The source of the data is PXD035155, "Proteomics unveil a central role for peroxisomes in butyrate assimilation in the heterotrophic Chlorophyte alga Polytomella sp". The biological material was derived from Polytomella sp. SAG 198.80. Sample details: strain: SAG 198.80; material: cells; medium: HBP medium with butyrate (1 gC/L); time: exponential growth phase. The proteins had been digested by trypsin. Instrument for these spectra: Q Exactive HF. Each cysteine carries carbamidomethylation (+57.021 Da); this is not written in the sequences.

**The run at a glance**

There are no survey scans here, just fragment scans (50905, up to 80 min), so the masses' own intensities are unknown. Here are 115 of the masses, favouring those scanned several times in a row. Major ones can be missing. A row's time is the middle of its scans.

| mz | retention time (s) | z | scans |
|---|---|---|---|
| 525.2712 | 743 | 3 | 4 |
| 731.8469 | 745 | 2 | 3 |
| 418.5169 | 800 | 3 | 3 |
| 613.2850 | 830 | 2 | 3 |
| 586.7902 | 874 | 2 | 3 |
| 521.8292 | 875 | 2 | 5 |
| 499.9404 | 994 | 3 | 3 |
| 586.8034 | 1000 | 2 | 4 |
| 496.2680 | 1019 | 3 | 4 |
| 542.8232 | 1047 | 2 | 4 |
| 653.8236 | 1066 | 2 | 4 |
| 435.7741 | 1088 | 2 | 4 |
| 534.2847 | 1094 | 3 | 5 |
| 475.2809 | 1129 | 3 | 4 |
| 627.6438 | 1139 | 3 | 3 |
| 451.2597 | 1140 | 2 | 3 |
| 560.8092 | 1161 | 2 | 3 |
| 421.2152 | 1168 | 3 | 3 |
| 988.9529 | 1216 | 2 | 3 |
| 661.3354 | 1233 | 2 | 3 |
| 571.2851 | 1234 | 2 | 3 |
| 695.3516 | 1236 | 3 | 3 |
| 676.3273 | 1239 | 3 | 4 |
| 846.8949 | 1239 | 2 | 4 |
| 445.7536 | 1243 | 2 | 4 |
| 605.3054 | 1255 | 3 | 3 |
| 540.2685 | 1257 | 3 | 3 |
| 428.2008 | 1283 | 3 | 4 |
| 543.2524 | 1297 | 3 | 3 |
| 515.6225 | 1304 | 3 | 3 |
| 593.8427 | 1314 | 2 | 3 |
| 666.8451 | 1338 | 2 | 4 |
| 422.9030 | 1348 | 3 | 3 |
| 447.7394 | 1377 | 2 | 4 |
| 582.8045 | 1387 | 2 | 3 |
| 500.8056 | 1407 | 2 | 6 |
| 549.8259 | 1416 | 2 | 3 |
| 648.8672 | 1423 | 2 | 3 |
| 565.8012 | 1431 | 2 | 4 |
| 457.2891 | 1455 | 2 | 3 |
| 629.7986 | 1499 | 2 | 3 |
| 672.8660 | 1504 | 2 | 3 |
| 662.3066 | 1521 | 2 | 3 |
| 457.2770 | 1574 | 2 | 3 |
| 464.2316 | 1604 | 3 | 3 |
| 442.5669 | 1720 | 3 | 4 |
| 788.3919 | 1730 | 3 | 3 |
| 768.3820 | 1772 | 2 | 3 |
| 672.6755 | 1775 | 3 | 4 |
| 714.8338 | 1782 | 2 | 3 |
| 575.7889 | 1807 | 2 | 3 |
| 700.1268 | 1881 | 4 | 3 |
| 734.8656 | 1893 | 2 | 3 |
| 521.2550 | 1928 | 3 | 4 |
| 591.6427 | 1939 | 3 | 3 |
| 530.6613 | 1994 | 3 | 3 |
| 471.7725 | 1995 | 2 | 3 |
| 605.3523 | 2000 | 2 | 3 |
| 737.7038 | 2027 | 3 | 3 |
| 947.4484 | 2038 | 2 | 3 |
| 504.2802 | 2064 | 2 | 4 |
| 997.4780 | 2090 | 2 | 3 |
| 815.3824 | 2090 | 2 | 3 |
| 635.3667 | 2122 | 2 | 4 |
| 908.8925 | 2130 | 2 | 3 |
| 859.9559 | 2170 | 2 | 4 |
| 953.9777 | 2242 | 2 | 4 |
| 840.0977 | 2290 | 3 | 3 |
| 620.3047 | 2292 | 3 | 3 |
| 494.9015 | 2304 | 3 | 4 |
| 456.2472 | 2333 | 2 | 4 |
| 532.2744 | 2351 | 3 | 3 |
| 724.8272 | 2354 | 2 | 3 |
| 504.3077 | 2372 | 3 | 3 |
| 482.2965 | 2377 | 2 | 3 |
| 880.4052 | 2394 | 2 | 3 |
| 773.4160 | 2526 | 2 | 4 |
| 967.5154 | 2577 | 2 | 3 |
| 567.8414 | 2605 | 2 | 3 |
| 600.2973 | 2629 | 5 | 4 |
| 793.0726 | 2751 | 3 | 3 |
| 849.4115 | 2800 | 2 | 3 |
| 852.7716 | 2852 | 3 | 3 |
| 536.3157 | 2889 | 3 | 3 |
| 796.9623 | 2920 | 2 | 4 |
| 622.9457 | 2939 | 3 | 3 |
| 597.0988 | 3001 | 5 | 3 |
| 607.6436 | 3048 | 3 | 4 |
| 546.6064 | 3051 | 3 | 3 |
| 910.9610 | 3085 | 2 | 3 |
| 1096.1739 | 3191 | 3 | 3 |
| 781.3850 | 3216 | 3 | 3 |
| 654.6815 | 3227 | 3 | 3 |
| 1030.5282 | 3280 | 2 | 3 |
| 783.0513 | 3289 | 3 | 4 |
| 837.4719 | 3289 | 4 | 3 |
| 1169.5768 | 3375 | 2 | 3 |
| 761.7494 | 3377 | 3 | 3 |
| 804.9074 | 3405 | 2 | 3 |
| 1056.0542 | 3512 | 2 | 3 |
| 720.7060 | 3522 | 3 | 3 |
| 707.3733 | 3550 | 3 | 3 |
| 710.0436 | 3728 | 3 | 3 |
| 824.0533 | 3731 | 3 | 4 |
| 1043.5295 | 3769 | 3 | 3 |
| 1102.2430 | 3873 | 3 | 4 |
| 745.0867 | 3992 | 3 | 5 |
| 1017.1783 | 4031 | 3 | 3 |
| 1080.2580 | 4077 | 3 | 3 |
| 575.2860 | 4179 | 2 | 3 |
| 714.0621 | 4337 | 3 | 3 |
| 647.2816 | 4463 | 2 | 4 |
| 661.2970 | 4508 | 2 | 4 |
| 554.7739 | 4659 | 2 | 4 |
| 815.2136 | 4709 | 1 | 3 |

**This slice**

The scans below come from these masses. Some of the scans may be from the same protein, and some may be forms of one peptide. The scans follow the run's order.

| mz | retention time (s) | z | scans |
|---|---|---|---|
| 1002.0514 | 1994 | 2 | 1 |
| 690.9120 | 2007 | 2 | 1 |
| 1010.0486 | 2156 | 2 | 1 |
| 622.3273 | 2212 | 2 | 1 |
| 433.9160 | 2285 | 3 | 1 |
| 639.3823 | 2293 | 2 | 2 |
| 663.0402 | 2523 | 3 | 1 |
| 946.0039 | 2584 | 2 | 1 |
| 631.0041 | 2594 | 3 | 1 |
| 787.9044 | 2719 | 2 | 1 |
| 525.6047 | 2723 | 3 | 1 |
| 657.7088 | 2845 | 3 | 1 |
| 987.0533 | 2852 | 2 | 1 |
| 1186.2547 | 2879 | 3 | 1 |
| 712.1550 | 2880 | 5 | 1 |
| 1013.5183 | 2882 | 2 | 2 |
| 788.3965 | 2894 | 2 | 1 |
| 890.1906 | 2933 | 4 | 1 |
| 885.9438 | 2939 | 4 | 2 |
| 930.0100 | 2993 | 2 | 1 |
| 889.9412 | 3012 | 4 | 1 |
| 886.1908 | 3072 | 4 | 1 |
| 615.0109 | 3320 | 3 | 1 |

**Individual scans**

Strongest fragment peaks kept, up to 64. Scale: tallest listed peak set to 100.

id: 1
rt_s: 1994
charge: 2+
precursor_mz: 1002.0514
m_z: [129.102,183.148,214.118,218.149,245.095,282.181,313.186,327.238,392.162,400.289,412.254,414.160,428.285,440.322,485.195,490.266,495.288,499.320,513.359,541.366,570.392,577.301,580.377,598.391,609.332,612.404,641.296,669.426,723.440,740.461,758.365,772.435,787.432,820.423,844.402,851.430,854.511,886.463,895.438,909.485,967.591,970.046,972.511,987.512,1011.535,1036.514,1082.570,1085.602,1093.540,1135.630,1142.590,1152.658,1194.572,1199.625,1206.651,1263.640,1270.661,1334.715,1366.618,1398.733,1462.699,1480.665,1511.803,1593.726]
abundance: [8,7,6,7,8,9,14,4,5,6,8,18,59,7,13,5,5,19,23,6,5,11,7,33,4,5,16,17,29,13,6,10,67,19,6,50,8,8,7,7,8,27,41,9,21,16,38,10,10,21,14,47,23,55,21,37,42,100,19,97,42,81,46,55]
Ranked matches:
* KVTVLGAAGGIGQPLSM[Oxidation]LM[Oxidation]K, fairly confident, 90%
Fragment matches: 1398.73: y15-CH4SO; 787.43: y7-CH4SO; 428.29: b4; 851.43: y7; 1152.66: b13; 972.51: y9-CH4SO; 1263.64: y12; 598.39: b6; 723.44: b8-NH3; 970.05: prec-CH4SO²⁺; 1135.63: b13-NH3; 669.43: b7; 641.30: y5; 1036.51: y9; 740.46: b8; 577.30: y5-CH4SO; 1085.60: y10-CH4SO; 967.59: b11; 854.51: b10; 129.10: y1-H2O; 580.38: b6-H2O; 541.37: b5; 400.29: a4; 490.27: y4-CH4SO; 570.39: a6
Probable co-eluting peptide: NVVVIGGGDTGTDCIATSLR, charge 2, m/z 1003.00; its peaks: 214.12: b2; 313.19: b3; 412.25: b4; 1194.57: y11; 1366.62: y13; 1480.67: y15

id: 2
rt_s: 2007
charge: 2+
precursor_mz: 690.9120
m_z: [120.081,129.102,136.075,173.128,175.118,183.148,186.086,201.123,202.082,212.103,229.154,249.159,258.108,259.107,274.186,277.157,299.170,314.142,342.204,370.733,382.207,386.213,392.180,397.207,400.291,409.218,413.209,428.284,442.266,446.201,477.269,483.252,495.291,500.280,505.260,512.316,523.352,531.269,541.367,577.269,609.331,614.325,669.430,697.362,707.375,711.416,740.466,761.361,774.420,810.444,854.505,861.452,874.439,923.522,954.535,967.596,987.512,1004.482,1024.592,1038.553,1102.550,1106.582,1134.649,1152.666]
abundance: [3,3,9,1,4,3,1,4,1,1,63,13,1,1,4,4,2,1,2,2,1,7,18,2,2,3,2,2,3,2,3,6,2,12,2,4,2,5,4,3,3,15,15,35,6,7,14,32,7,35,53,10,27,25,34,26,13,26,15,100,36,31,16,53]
Compared with scan 1, the neutral mass is about 622.28 Da lighter. Shared peaks include that scan's b4, b5, b7, b8, b10, b11 and b13. Shifted by that mass: scan 1's y7 to 229.15 (y2 here).
Ranked matches:
* KVTVLGAAGGIGQPL, confident, 99%
Fragment matches: 229.15: y2; 854.51: b10; 1152.67: b13; 967.60: b11; 1134.65: b13-H2O; 1024.59: b12; 669.43: b7; 740.47: b8; 541.37: b5; 299.17: internal IGQ; 428.28: b4; 523.35: b5-H2O; 397.21: y4-NH3; 370.73: b8²⁺; 400.29: a4; 186.09: internal AGG

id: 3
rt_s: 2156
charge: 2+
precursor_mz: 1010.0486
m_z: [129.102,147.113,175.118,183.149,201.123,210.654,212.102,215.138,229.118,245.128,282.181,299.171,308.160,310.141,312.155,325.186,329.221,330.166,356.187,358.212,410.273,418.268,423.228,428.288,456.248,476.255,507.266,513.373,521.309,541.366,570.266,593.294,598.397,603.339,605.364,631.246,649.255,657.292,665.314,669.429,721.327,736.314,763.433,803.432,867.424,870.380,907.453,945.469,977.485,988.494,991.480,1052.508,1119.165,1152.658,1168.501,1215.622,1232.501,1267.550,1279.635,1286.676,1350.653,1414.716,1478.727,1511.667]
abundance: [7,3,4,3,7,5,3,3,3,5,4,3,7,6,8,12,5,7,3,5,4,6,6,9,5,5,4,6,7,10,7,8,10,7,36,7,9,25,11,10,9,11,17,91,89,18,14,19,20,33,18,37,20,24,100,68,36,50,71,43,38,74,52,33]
Compared with scan 1, this peptide measures about 15.99 Da heavier. The peaks in common include that scan's b4, b5, b6, b7 and b13. Moved by the same mass: scan 1's y5 to 657.29, y7 to 867.42, y9 to 1052.51, y12 to 1279.64.
Ranked matches:
* KVTVLGAAGGIGQPLSM[Oxidation]LM[Dioxidation]K, fairly confident, 90%
Fragment matches: 803.43: y7-CH4SO; 867.42: y7; 1279.64: y12; 1478.73: y15; 1286.68: y13-CH4SO; 1350.65: y13; 1052.51: y9; 657.29: y5; 1152.66: b13; 977.49: y8-H2O; 541.37: b5; 598.40: b6; 669.43: b7; 721.33: internal PLSM[Oxidation]LM[Dioxidation]; 428.29: b4; 593.29: y5-CH4SO; 570.27: y4; 129.10: y1-H2O; 310.14: y2; 423.23: y3; 513.37: a5; 329.22: b3; 410.27: b4-H2O; 299.17: internal IGQ; 147.11: y1

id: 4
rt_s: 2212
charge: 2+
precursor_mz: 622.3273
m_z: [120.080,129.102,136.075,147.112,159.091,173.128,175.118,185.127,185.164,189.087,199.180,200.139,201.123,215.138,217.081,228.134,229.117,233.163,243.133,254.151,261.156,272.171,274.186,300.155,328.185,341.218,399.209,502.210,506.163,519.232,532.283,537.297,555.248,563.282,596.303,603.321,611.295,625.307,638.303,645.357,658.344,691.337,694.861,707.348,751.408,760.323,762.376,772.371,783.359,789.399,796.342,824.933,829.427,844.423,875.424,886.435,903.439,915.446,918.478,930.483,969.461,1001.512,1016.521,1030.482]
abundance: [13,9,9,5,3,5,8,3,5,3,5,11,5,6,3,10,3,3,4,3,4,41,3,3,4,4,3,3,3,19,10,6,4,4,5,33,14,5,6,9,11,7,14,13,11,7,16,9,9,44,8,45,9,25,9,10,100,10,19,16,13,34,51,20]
Ranked matches:
* NLLNWAAQASR, confident, 99%
Fragment matches: 903.44: y8; 1016.52: y9; 789.40: y7; 603.32: y6; 200.14: a2; 532.28: y5; 228.13: b2; 772.37: y7-NH3; 175.12: y1; 341.22: b3; 159.09: imm(W)

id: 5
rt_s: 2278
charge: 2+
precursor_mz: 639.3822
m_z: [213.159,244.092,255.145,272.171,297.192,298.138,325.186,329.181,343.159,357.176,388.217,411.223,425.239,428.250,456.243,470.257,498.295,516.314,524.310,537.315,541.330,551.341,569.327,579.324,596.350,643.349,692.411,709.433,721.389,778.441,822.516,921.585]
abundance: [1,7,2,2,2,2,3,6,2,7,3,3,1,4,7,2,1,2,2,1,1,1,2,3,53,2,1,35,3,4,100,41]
Ranked matches:
* GADLVIIPAGVPR, confident, 99%
Fragment matches: 822.52: y8; 596.35: y6; 921.59: y9; 709.43: y7; 357.18: b4; 244.09: b3; 456.24: b5; 329.18: a4; 428.25: a5; 325.19: internal PAGV; 579.32: y6-NH3; 255.15: y2-NH3; 272.17: y2; 569.33: b6; 541.33: a6; 213.16: internal LV; 692.41: y7-NH3

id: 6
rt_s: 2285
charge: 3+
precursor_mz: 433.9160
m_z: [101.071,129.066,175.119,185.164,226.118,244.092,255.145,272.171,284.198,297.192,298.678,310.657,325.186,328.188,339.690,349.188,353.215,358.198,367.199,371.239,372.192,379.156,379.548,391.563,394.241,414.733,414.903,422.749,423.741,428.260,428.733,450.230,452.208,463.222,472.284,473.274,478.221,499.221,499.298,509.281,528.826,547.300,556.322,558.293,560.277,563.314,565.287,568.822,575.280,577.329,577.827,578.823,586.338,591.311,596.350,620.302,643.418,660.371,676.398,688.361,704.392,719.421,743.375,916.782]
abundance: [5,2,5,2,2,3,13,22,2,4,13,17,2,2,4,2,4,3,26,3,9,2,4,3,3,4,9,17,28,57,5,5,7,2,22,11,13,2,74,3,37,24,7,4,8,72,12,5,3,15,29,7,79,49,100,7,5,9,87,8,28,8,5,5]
Ranked matches: no reliable match

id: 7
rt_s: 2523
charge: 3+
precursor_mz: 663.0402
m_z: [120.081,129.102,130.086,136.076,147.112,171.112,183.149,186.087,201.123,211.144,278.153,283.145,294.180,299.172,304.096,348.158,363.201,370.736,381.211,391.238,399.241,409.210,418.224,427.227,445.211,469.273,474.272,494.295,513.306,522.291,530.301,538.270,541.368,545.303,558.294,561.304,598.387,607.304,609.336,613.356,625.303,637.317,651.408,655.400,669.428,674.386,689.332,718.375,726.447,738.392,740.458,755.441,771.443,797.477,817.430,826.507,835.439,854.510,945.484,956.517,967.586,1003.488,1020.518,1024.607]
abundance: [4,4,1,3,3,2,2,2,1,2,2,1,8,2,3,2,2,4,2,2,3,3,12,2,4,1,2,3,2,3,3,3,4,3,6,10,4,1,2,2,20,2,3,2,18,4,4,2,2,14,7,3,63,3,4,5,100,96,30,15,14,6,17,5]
Against scan 1, the neutral mass is about 15.99 Da lighter. Shared peaks include scan 1's b5, b6, b7, b8, b10 and b11. Moved by the same mass: that scan's y5 to 625.30, y7 to 835.44, y9 to 1020.52.
Ranked matches:
* KVTVLGAAGGIGQPLSM[Oxidation]LMK, confident, 98%
Fragment matches: 835.44: y7; 854.51: b10; 771.44: y7-CH4SO; 945.48: y8-H2O; 625.30: y5; 669.43: b7; 1020.52: y9; 956.52: y9-CH4SO; 738.39: y6; 967.59: b11; 418.22: y7²⁺; 561.30: y5-CH4SO; 740.46: b8; 1003.49: y9-NH3; 558.29: y10-H2O²⁺; 1024.61: b12; 826.51: a10; 817.43: y7-H2O; 445.21: internal PLSM[Oxidation]; 674.39: y6-CH4SO; 370.74: b8²⁺; 598.39: b6; 129.10: y1-H2O; 689.33: internal PLSM[Oxidation]LM; 541.37: b5; 399.24: b9²⁺; 797.48: b9; 651.41: b7-H2O; 538.27: y4; 147.11: y1; 474.27: y4-CH4SO; 299.17: internal IGQ; 391.24: y3; 348.16: internal LSM[Oxidation]; 186.09: internal GQ; 278.15: y2; 211.14: b2-NH3; 171.11: internal LG; 130.09: y1-NH3; 201.12: internal VT; 607.30: y5-H2O

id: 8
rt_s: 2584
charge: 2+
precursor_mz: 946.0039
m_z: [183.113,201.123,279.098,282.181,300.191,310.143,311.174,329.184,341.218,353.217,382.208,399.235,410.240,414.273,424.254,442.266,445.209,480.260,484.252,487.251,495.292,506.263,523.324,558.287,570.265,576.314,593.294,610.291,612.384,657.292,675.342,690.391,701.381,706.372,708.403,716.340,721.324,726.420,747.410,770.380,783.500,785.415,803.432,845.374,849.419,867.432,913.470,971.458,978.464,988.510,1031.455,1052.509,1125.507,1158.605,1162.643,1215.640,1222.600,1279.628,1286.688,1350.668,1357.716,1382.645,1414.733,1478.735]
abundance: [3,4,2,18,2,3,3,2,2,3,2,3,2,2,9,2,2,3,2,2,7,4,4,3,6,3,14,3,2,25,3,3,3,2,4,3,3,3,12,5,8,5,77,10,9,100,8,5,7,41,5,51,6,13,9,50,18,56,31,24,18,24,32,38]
Compared with scan 3, this peptide measures about 128.09 Da lighter. The peaks in common include scan 3's y2, y4, y5, y7, y9, y12, y13 and y15. Moved by the same mass: that scan's b4 to 300.19 (b3 here).
Ranked matches:
* VTVLGAAGGIGQPLSM[Oxidation]LM[Dioxidation]K, fairly confident, 90%
Fragment matches: 867.43: y7; 803.43: y7-CH4SO; 1279.63: y12; 1052.51: y9; 1215.64: y12-CH4SO; 988.51: y9-CH4SO; 1478.74: y15; 1414.73: y15-CH4SO; 657.29: y5; 1350.67: y13; 1222.60: y11; 1357.72: y14-CH4SO; 282.18: b3-H2O; 593.29: y5-CH4SO; 849.42: y7-H2O; 978.46: y8-NH3; 570.27: y4; 770.38: y6; 201.12: b2; 708.40: b9-H2O; 506.26: y4-CH4SO; 523.32: b6-H2O; 726.42: b9; 310.14: y2; 183.11: b2-H2O; 721.32: internal PLSM[Oxidation]LM[Dioxidation]; 445.21: internal PLSM[Oxidation]; 300.19: b3; 341.22: internal VLGA

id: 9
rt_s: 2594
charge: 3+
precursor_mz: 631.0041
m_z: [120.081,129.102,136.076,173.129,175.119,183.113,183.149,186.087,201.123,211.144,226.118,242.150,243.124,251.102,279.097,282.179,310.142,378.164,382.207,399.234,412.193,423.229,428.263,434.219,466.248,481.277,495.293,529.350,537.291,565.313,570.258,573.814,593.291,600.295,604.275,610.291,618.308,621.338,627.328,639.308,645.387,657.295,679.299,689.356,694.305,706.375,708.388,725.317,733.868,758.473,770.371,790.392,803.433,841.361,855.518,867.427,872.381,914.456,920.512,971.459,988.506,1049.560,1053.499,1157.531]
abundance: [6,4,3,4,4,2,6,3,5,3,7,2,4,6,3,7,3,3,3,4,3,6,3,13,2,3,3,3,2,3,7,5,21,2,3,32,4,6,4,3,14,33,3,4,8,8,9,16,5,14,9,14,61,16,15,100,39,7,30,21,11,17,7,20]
Ranked matches:
* VTVLGAAGGIGQPLSM[Oxidation]LM[Dioxidation]K, tentative, 40%
* another sequence or form, tentative, 60%
Fragment matches: 867.43: y7; 803.43: y7-CH4SO; 657.30: y5; 593.29: y5-CH4SO; 434.22: y7²⁺; 988.51: y9-CH4SO; 770.37: y6; 706.38: y6-CH4SO; 570.26: y4; 282.18: b3-H2O; 423.23: y3; 201.12: b2; 129.10: y1-H2O; 173.13: a2; 310.14: y2; 186.09: internal AGG; 183.11: b2-H2O; 242.15: internal LGA

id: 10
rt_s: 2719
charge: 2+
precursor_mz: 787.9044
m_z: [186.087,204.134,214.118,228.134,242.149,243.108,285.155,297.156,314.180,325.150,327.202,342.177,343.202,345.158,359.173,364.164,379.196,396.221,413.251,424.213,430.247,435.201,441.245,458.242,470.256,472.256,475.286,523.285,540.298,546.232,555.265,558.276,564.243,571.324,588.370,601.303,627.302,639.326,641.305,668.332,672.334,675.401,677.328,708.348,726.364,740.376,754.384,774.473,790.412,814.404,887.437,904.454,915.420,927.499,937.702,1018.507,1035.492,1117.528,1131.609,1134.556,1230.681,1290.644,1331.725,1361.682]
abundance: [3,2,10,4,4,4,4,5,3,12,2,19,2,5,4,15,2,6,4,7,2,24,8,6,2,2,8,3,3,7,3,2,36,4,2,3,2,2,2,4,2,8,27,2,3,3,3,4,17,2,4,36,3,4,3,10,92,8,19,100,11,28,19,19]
Ranked matches:
* VNAGVVMNLIEACGK, confident, 99%
Fragment matches: 1134.56: y10; 1035.49: y9; 564.24: y5; 904.45: y8; 1290.64: y12; 677.33: y6; 435.20: y4; 1361.68: y13; 342.18: b4; 790.41: y7; 364.16: y3; 325.15: b4-NH3; 214.12: b2; 441.25: b5; 1117.53: y10-NH3; 546.23: y5-H2O; 458.24: internal VMNL; 345.16: internal VMN; 359.17: internal MNL; 243.11: internal NAG; 413.25: a5; 285.16: b3; 228.13: internal NL; 314.18: a4; 523.29: b6-NH3; 186.09: internal NA; 204.13: y2; 327.20: internal AGVV; 472.26: internal MNLI

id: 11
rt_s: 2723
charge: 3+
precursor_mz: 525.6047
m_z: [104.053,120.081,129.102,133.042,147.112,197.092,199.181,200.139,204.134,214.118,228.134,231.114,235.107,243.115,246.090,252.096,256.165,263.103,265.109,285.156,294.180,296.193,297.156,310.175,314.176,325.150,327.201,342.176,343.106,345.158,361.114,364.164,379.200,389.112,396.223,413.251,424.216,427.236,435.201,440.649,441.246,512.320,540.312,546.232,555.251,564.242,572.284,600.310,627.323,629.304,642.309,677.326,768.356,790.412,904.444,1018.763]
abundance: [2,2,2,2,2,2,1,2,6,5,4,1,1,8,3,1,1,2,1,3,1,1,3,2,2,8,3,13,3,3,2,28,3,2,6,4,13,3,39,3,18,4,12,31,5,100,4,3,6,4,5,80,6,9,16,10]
Same neutral mass as scan 10, in a different charge state and at about the same time. Shared peaks include that scan's b5, y2, y3, y4, y5, y6, y7 and y8.
Ranked matches:
* VNAGVVMNLIEACGK, confident, 99%
Fragment matches: 564.24: y5; 677.33: y6; 435.20: y4; 546.23: y5-H2O; 364.16: y3; 441.25: b5; 904.44: y8; 342.18: b4; 424.22: b5-NH3; 540.31: b6; 790.41: y7; 325.15: b4-NH3; 204.13: y2; 214.12: b2; 228.13: internal NL; 413.25: a5; 512.32: a6; 327.20: internal AGVV; 343.11: internal EAC-H2O; 345.16: internal VMN; 285.16: b3; 246.09: internal MN; 129.10: y1-H2O; 361.11: internal EAC; 104.05: imm(M); 133.04: imm(C(cam)); 147.11: y1; 197.09: b2-NH3; 200.14: internal NL-CO; 256.17: internal GVV; 231.11: internal VM

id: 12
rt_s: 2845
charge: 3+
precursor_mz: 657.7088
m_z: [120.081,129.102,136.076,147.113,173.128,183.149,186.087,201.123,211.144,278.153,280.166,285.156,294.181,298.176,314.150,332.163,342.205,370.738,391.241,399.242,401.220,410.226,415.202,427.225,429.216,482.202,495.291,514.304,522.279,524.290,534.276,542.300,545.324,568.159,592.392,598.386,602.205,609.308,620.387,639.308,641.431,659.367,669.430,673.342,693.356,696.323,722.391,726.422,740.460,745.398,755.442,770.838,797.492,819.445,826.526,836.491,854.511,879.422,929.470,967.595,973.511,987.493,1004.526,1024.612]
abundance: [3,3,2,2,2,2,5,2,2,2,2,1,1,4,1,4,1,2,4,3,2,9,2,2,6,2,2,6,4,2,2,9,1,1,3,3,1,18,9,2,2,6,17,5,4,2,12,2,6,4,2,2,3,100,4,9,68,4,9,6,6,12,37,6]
Against scan 7, the neutral mass is about 15.99 Da lighter. Recurring here: scan 7's b9, b9²⁺, b10, b11, b12, y1, y2 and y3. Shifted by that mass, divided by the ion's charge: scan 7's y4 to 522.28, y5 to 609.31, y6 to 722.39, y7 to 819.45, y7²⁺ to 410.23.
Ranked matches:
* KVTVLGAAGGIGQPLSMLMK, confident, 99%
Fragment matches: 819.45: y7; 854.51: b10; 1004.53: y9; 609.31: y5; 669.43: b7; 722.39: y6; 987.49: y9-NH3; 542.30: internal PLSML; 836.49: b10-H2O; 410.23: y7²⁺; 967.60: b11; 429.22: internal PLSM; 1024.61: b12; 740.46: b8; 186.09: internal GQ; 673.34: internal PLSMLM; 391.24: y3; 298.18: internal PLS; 522.28: y4; 332.16: internal LSM; 598.39: b6; 797.49: b9; 399.24: b9²⁺; 129.10: y1-H2O; 278.15: y2; 401.22: y7-H2O²⁺; 370.74: b8²⁺; 147.11: y1; 641.43: a7; 201.12: internal VT; 280.17: internal PLS-H2O; 173.13: internal VT-CO; 211.14: b2-NH3; 285.16: internal GGIG; 314.15: internal LSM-H2O

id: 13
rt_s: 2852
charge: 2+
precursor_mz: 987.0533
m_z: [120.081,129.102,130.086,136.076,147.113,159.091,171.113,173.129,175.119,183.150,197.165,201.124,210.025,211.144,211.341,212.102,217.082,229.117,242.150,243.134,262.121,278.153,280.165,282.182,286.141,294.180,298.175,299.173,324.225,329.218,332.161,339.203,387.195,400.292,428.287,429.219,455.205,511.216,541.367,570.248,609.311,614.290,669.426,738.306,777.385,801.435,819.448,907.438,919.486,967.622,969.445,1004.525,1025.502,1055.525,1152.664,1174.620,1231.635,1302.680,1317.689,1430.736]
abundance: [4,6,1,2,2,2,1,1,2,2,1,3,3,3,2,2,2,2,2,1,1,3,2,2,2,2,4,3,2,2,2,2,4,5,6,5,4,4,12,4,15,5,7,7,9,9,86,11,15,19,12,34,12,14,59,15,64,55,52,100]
Ranked matches:
* KVTVLGAAGGIGQPLSMLMK picked at isotope +2, fairly confident, 90%
Fragment matches: 1430.74: y15; 819.45: y7; 1231.64: y12; 1152.66: b13; 1302.68: y13; 1004.53: y9; 1174.62: y11; 609.31: y5; 541.37: b5; 801.44: y7-H2O; 669.43: b7; 428.29: b4; 129.10: y1-H2O; 400.29: a4; 298.18: internal PLS; 201.12: internal VT; 211.14: b2-NH3; 278.15: y2; 299.17: internal IGQ; 339.20: internal QPL; 147.11: y1; 280.17: internal PLS-H2O; 332.16: internal LSM; 242.15: internal LGA; 329.22: b3; 173.13: internal VT-CO; 171.11: internal LG; 130.09: y1-NH3

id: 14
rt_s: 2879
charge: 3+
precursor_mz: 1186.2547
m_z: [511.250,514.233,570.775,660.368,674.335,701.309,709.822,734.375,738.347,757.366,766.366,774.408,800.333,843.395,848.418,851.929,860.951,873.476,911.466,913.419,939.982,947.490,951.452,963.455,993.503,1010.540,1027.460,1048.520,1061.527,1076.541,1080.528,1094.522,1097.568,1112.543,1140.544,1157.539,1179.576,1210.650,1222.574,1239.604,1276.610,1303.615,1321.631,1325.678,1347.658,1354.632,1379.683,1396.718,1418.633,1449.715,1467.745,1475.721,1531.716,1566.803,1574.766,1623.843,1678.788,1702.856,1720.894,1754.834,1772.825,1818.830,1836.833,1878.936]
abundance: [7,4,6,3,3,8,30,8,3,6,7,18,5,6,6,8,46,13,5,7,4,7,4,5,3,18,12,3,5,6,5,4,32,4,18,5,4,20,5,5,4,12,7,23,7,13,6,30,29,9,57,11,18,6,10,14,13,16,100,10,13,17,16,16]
Ranked matches:
* M[Oxidation]NSQVSHLNLYDLFGTPGVAADISHVNTNAQVK, confident, 98%
Fragment matches: 1720.89: y17; 1467.75: y14; 860.95: y17²⁺; 1097.57: y10; 709.82: b12²⁺; 1396.72: y13; 1418.63: b12; 1325.68: y12; 1210.65: y11; 1531.72: b13; 1010.54: y9; 774.41: y7; 1140.54: b10; 1818.83: b16-H2O; 1623.84: y16; 1678.79: b14; 873.48: y8; 1354.63: b12-CH4SO; 1303.62: b11; 1027.46: b9; 701.31: b12-NH3²⁺; 734.38: y14²⁺; 913.42: b8; 511.25: internal PGVAAD; 766.37: b13²⁺; 1379.68: y13-NH3; 1076.54: b10-CH4SO; 570.78: b10²⁺; 911.47: y18²⁺; 800.33: b7; 1239.60: b11-CH4SO; 1112.54: a10; 514.23: b9²⁺; 939.98: y19²⁺; 660.37: y6; 993.50: y9-NH3

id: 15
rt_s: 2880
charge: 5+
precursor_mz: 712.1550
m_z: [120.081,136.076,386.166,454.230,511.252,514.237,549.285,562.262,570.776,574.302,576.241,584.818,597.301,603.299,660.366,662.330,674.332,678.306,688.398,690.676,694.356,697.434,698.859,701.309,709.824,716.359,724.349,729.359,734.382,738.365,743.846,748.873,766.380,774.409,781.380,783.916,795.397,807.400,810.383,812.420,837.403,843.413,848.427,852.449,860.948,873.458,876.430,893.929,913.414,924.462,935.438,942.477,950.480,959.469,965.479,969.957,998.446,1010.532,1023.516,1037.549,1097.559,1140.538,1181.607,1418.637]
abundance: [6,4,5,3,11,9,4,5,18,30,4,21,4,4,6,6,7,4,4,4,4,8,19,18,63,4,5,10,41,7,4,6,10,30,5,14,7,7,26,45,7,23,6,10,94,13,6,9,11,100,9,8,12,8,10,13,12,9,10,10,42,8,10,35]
The same neutral mass as scan 14, in a different charge state and at about the same time. The peaks in common include that scan's b12, b12²⁺, y6, y7, y9, y10, y14²⁺ and y17²⁺.
Ranked matches:
* M[Oxidation]NSQVSHLNLYDLFGTPGVAADISHVNTNAQVK, fairly confident, 90%
Fragment matches: 860.95: y17²⁺; 709.82: b12²⁺; 812.42: y16²⁺; 1097.56: y10; 734.38: y14²⁺; 1418.64: b12; 774.41: y7; 574.30: y17³⁺; 698.86: y13²⁺; 570.78: b10²⁺; 701.31: b12-NH3²⁺; 783.92: y15²⁺; 913.41: b8; 511.25: internal PGVAAD; 965.48: y27³⁺; 852.45: y17-NH3²⁺; 514.24: b9²⁺; 1010.53: y9; 1140.54: b10; 120.08: imm(F); 660.37: y6; 562.26: b10-NH3²⁺; 136.08: imm(Y); 549.29: y10²⁺; 576.24: b5

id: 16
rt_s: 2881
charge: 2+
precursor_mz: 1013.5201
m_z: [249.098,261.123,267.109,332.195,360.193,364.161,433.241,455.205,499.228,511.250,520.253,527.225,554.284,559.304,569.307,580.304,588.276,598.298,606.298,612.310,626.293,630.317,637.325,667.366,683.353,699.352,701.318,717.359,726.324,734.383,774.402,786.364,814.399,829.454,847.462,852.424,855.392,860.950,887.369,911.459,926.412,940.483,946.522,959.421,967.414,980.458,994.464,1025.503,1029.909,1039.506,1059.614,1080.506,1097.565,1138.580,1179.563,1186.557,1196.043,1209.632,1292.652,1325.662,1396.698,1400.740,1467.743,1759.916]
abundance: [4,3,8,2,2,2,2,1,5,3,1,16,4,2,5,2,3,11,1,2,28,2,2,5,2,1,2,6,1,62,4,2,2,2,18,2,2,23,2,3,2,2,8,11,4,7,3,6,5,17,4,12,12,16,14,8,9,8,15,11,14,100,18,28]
Against scan 15, the neutral mass is about 1530.71 Da lighter. The peaks in common include that scan's y7, y10, y14²⁺ and y17²⁺.
Ranked matches:
* FGTPGVAADISHVNTNAQVK, fairly confident, 90%
Fragment matches: 734.38: y14²⁺; 860.95: y17²⁺; 1467.74: b15; 1396.70: y13; 1097.57: y10; 1325.66: y12; 774.40: y7; 511.25: internal PGVAAD; 911.46: y18²⁺; 852.42: y17-NH3²⁺; 940.48: b19²⁺; 683.35: b8-H2O; 612.31: b7-H2O; 630.32: b7

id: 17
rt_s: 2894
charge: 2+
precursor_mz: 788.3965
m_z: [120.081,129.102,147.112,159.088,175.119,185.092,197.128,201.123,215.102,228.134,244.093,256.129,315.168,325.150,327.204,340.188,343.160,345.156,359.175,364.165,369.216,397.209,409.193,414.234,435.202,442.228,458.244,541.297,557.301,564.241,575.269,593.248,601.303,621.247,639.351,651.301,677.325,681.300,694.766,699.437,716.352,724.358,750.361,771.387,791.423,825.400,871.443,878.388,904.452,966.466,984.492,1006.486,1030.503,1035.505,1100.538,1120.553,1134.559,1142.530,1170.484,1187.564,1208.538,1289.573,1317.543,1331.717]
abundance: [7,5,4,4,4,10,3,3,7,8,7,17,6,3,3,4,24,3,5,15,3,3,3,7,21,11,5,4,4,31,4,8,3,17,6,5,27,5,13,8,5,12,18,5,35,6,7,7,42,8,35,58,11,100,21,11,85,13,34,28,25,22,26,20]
Against scan 10, this peptide measures about 0.98 Da heavier. The peaks in common include that scan's y3, y4, y5, y6, y8 and y10. Moved by the same mass: that scan's b2 to 215.10, b4 to 343.16, b5 to 442.23.
Ranked matches:
* VN[Deamidated]AGVVMNLIEACGK, confident, 99%
Fragment matches: 1134.56: y10; 904.45: y8; 564.24: y5; 677.33: y6; 343.16: b4; 435.20: y4; 364.17: y3; 442.23: b5; 228.13: internal AGV; 244.09: internal N[Deamidated]AG; 215.10: b2; 414.23: a5; 315.17: a4; 129.10: y1-H2O; 458.24: internal VMNL; 359.18: internal MNL; 541.30: b6; 147.11: y1; 345.16: internal VMN; 327.20: internal AGVV; 325.15: b4-H2O

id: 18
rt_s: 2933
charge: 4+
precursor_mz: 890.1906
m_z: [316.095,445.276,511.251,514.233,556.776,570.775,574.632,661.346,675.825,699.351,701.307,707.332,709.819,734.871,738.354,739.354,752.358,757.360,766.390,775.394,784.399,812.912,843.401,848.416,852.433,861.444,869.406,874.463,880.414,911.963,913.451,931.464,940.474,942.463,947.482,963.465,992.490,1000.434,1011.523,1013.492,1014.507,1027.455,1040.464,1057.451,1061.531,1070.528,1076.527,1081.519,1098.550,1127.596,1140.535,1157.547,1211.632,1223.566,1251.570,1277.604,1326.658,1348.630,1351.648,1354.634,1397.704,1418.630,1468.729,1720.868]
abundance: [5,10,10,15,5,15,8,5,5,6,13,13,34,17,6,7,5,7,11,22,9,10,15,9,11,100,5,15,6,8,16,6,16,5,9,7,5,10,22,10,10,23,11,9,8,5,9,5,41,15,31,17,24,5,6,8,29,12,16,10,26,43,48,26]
Relative to scan 14, the neutral mass is about 0.99 Da heavier. Recurring here: scan 14's b9, b9²⁺, b10, b10²⁺, b12 and b12²⁺. Moved by the same mass: scan 14's y6 to 661.35, y7 to 775.39, y8 to 874.46, y9 to 1011.52, y10 to 1098.55.
Ranked matches:
* M[Oxidation]NSQVSHLNLYDLFGTPGVAADISHVNTN[Deamidated]AQVK, fairly confident, 85%
* MNSQVSH[Oxidation]LNLYDLFGTPGVAADISHVNTN[Deamidated]AQVK, doubtful, 5%
Localization is not certain.
Fragment matches (top candidate): 861.44: y17²⁺; 1468.73: y14; 1418.63: b12; 1098.55: y10; 709.82: b12²⁺; 1140.54: b10; 1326.66: y12; 1397.70: y13; 1211.63: y11; 1027.46: b9; 775.39: y7; 1011.52: y9; 734.87: y14²⁺; 940.47: y19²⁺; 514.23: b9²⁺; 874.46: y8; 570.78: b10²⁺; 701.31: b12-NH3²⁺; 852.43: y17-H2O²⁺; 1354.63: b12-CH4SO; 511.25: internal PGVAAD; 445.28: y4; 812.91: y16²⁺; 784.40: y15²⁺; 911.96: y18²⁺; 1061.53: y21-H2O²⁺; 574.63: y17³⁺; 757.36: b13-H2O²⁺; 963.47: b9-CH4SO; 699.35: y13²⁺; 931.46: y19-H2O²⁺; 661.35: y6; 1070.53: y30³⁺; 1081.52: y10-NH3

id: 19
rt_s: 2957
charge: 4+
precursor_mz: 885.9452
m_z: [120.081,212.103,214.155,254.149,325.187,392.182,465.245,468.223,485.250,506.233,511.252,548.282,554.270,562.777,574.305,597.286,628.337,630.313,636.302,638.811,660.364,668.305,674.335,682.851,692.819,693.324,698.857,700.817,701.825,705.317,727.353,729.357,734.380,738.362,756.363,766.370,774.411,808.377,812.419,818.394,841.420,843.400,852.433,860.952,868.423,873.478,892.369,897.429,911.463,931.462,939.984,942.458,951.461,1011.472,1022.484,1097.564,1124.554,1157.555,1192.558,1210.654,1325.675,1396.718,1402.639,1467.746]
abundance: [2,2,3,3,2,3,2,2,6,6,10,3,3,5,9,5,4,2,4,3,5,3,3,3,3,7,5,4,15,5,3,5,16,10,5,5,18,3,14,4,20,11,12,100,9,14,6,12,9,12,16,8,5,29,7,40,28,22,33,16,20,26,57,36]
Relative to scan 15, this peptide measures about 15.99 Da lighter. The peaks in common include scan 15's y6, y7, y10, y13²⁺, y14²⁺, y16²⁺, y17²⁺ and y17³⁺. Shifted by that mass, divided by the ion's charge: that scan's b8 to 897.43, b9²⁺ to 506.23, b10 to 1124.55, b10²⁺ to 562.78, b12 to 1402.64.
Ranked matches:
* MNSQVSHLNLYDLFGTPGVAADISHVNTNAQVK, confident, 99%
Fragment matches: 860.95: y17²⁺; 1402.64: b12; 1097.56: y10; 1467.75: y14; 1011.47: b9; 1124.55: b10; 1396.72: y13; 1157.56: b22-NH3²⁺; 1325.68: y12; 774.41: y7; 734.38: y14²⁺; 1210.65: y11; 939.98: y19²⁺; 701.83: b12²⁺; 873.48: y8; 812.42: y16²⁺; 852.43: y17-NH3²⁺; 897.43: b8; 931.46: y19-NH3²⁺; 511.25: internal PGVAAD; 574.31: y17³⁺; 911.46: y18²⁺; 506.23: b9²⁺; 562.78: b10²⁺; 698.86: y13²⁺; 660.36: y6; 392.18: internal LYD; 692.82: b12-H2O²⁺; 254.15: internal PGV; 554.27: b10-NH3²⁺; 325.19: internal PGVA; 120.08: imm(F)

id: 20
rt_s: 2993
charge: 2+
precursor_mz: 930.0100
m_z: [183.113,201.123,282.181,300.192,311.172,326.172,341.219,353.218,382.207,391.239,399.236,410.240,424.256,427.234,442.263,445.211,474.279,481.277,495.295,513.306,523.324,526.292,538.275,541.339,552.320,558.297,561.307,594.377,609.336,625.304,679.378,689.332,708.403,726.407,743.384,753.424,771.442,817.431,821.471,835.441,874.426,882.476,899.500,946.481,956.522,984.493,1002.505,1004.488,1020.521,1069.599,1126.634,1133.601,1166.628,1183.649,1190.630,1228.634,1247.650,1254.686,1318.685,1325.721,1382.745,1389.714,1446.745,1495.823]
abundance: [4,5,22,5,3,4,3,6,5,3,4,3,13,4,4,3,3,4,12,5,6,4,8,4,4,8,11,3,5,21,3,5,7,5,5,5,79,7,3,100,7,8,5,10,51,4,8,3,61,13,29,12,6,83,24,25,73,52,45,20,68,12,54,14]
Against scan 8, the neutral mass is about 31.99 Da lighter. Recurring here: that scan's b2, b3 and b9. Moved by the same mass: scan 8's y4 to 538.28, y5 to 625.30, y7 to 835.44, y9 to 1020.52, y11 to 1190.63.
Ranked matches:
* VTVLGAAGGIGQPLSM[Oxidation]LMK, fairly confident, 90%
* VTVLGAAGGIGQPLSMLM[Oxidation]K, doubtful, 10%
Localization is not certain.
Fragment matches (top candidate): 835.44: y7; 1183.65: y12-CH4SO; 771.44: y7-CH4SO; 1247.65: y12; 1382.75: y15-CH4SO; 1020.52: y9; 1446.75: y15; 1254.69: y13-CH4SO; 956.52: y9-CH4SO; 1318.69: y13; 1126.63: y11-CH4SO; 1190.63: y11; 282.18: b3-H2O; 625.30: y5; 1325.72: y14-CH4SO; 1495.82: y16-CH4SO; 1389.71: y14; 1133.60: y10; 561.31: y5-CH4SO; 946.48: y8-NH3; 558.30: y10-H2O²⁺; 1002.51: y9-H2O; 538.28: y4; 817.43: y7-H2O; 708.40: b9-H2O; 523.32: b6-H2O; 689.33: internal PLSM[Oxidation]LM; 899.50: y8-CH4SO; 300.19: b3; 201.12: b2; 726.41: b9; 541.34: b6; 183.11: b2-H2O; 391.24: y3; 341.22: internal VLGA; 445.21: internal PLSM[Oxidation]

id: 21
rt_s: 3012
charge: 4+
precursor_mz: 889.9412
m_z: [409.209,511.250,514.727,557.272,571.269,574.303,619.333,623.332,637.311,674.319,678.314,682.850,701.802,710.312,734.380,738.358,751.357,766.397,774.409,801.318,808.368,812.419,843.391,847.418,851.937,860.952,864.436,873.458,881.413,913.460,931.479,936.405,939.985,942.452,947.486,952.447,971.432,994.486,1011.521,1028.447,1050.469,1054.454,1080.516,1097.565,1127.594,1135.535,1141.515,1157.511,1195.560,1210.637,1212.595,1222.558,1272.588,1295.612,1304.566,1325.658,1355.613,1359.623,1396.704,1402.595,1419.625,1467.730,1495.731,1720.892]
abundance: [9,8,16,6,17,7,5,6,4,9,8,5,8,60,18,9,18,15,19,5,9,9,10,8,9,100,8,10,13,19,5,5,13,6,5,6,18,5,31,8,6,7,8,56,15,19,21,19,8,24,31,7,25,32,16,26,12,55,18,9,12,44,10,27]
The same neutral mass as scan 15, in a different charge state, but 2 min later. Recurring here: that scan's y7, y10, y14²⁺, y16²⁺, y17²⁺ and y17³⁺.
Ranked matches:
* M[Oxidation]NSQVSHLNLYDLFGTPGVAADISHVNTNAQVK, fairly confident, 90%
Fragment matches: 860.95: y17²⁺; 1097.57: y10; 1467.73: y14; 1720.89: y17; 1325.66: y12; 1210.64: y11; 774.41: y7; 1396.70: y13; 734.38: y14²⁺; 939.99: y19²⁺; 812.42: y16²⁺; 851.94: y17-H2O²⁺; 511.25: internal PGVAAD; 574.30: y17³⁺; 931.48: y19-NH3²⁺

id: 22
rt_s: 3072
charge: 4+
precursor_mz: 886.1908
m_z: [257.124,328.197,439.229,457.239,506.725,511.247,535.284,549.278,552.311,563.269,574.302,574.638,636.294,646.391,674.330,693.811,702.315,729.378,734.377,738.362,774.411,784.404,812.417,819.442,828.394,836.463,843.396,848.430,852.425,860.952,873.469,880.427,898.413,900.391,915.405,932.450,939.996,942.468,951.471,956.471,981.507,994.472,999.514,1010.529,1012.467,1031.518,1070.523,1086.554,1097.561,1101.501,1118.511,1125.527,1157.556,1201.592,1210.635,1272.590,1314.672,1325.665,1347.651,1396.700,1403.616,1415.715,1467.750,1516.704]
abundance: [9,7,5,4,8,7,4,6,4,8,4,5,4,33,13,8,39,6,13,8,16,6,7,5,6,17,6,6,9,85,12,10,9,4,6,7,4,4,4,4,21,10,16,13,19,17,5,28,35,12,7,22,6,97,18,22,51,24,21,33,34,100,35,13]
Compared with scan 19, the neutral mass is about 0.98 Da heavier. The peaks in common include that scan's y12, y13, y14, y14²⁺, y16²⁺, y17²⁺, y17³⁺ and y19²⁺. Moved by the same mass, divided by the ion's charge: that scan's b8 to 898.41, b9 to 1012.47, b9²⁺ to 506.73, b10 to 1125.53, b10²⁺ to 563.27.
Ranked matches:
* MN[Deamidated]SQVSHLNLYDLFGTPGVAADISHVNTNAQVK, leaning, 80%
* MNSQVSHLN[Deamidated]LYDLFGTPGVAADISHVNTNAQVK, doubtful, 10%
Localization is not certain.
Fragment matches (top candidate): 860.95: y17²⁺; 702.32: b12²⁺; 1097.56: y10; 1467.75: y14; 1403.62: b12; 1396.70: y13; 1325.67: y12; 1125.53: b10; 1012.47: b9; 1210.64: y11; 774.41: y7; 1516.70: b13; 1010.53: y9; 734.38: y14²⁺; 873.47: y8; 852.43: y17-NH3²⁺; 898.41: b8; 506.73: b9²⁺; 693.81: b12-NH3²⁺; 563.27: b10²⁺; 511.25: internal PGVAAD; 812.42: y16²⁺; 549.28: y10²⁺; 1157.56: b22-H2O²⁺; 574.64: y17³⁺ iso1; 636.29: b11-NH3²⁺; 940.00: y19²⁺; 574.30: y17³⁺

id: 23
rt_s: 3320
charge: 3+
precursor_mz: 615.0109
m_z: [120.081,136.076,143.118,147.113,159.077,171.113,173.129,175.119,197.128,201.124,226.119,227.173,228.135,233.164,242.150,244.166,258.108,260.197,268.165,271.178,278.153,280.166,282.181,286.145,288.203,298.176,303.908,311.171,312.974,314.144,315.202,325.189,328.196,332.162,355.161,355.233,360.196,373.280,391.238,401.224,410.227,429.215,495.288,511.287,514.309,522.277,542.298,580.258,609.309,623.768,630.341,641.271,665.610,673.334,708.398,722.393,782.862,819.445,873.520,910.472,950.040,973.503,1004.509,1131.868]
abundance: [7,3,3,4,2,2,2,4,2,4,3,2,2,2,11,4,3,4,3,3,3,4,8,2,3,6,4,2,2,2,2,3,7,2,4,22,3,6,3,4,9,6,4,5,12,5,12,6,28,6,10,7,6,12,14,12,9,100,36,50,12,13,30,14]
Compared with scan 20, the neutral mass is about 15.99 Da lighter. Recurring here: scan 20's b2 and y3. Shifted by that mass: that scan's y4 to 522.28, y5 to 609.31, y7 to 819.45.
Ranked matches:
* VTVLGAAGGIGQPLSMLMK, confident, 99%
Fragment matches: 819.45: y7; 609.31: y5; 708.40: b9-H2O; 542.30: internal PLSML; 722.39: y6; 242.15: internal LGA; 410.23: y7²⁺; 282.18: b3-H2O; 298.18: internal PLS; 429.22: internal PLSM; 522.28: y4; 201.12: b2; 147.11: y1; 280.17: internal PLS-H2O; 401.22: y7-H2O²⁺; 391.24: y3; 278.15: y2; 228.14: internal GGI; 173.13: a2; 332.16: internal LSM

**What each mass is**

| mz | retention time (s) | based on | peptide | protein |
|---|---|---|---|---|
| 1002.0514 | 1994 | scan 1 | KVTVLGAAGGIGQPLSM[Oxidation]LM[Oxidation]K | Malate dehydrogenase (A0A6U0Y689) |
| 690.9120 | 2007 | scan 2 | KVTVLGAAGGIGQPL | Malate dehydrogenase (A0A6U0Y689) |
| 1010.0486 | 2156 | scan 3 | KVTVLGAAGGIGQPLSM[Oxidation]LM[Dioxidation]K | Malate dehydrogenase (A0A6U0Y689) |
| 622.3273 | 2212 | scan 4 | NLLNWAAQASR | Malate dehydrogenase (A0A6U0Y689) |
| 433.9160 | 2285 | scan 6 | not assigned | - |
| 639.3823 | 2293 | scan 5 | GADLVIIPAGVPR | Malate dehydrogenase (A0A6U0Y689) |
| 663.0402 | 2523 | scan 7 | KVTVLGAAGGIGQPLSM[Oxidation]LMK | Malate dehydrogenase (A0A6U0Y689) |
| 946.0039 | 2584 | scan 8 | VTVLGAAGGIGQPLSM[Oxidation]LM[Dioxidation]K | Malate dehydrogenase (A0A6U0Y689) |
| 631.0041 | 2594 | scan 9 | VTVLGAAGGIGQPLSM[Oxidation]LM[Dioxidation]K (only a guess) | Malate dehydrogenase (A0A6U0Y689), if the peptide is right |
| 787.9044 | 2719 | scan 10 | VNAGVVMNLIEACGK | Malate dehydrogenase (A0A6U0Y689) |
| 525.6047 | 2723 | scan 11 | VNAGVVMNLIEACGK | Malate dehydrogenase (A0A6U0Y689) |
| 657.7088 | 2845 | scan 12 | KVTVLGAAGGIGQPLSMLMK | Malate dehydrogenase (A0A6U0Y689) |
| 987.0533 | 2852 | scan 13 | KVTVLGAAGGIGQPLSMLMK picked at isotope +2 | Malate dehydrogenase (A0A6U0Y689) |
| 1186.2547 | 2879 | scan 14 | M[Oxidation]NSQVSHLNLYDLFGTPGVAADISHVNTNAQVK | Malate dehydrogenase (A0A6U0Y689) |
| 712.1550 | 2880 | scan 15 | M[Oxidation]NSQVSHLNLYDLFGTPGVAADISHVNTNAQVK | Malate dehydrogenase (A0A6U0Y689) |
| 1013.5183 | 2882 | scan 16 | FGTPGVAADISHVNTNAQVK | Malate dehydrogenase (A0A6U0Y689) |
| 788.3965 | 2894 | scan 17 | VN[Deamidated]AGVVMNLIEACGK | Malate dehydrogenase (A0A6U0Y689) |
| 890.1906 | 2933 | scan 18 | M[Oxidation]NSQVSHLNLYDLFGTPGVAADISHVNTN[Deamidated]AQVK (site uncertain) | Malate dehydrogenase (A0A6U0Y689) |
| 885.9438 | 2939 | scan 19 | MNSQVSHLNLYDLFGTPGVAADISHVNTNAQVK | Malate dehydrogenase (A0A6U0Y689) |
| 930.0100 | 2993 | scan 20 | VTVLGAAGGIGQPLSM[Oxidation]LMK (site uncertain) | Malate dehydrogenase (A0A6U0Y689) |
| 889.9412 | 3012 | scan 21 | M[Oxidation]NSQVSHLNLYDLFGTPGVAADISHVNTNAQVK | Malate dehydrogenase (A0A6U0Y689) |
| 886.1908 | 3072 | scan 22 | MN[Deamidated]SQVSHLNLYDLFGTPGVAADISHVNTNAQVK (site uncertain) | Malate dehydrogenase (A0A6U0Y689) |
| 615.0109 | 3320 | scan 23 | VTVLGAAGGIGQPLSMLMK | Malate dehydrogenase (A0A6U0Y689) |

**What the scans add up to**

- Scans 1, 2, 3, 4, 5, 7, 8, 10, 11, 12, 13, 14, 15, 16, 17, 18, 19, 20, 21, 22 and 23: 8 peptides of Malate dehydrogenase (PPAR00522_LOCUS17819, A0A6U0Y689, Polytomella parva). These scans cover residues 4-14, 26-78, 91-103 and 115-129 of its 335 residues. Scan 9 may belong here too.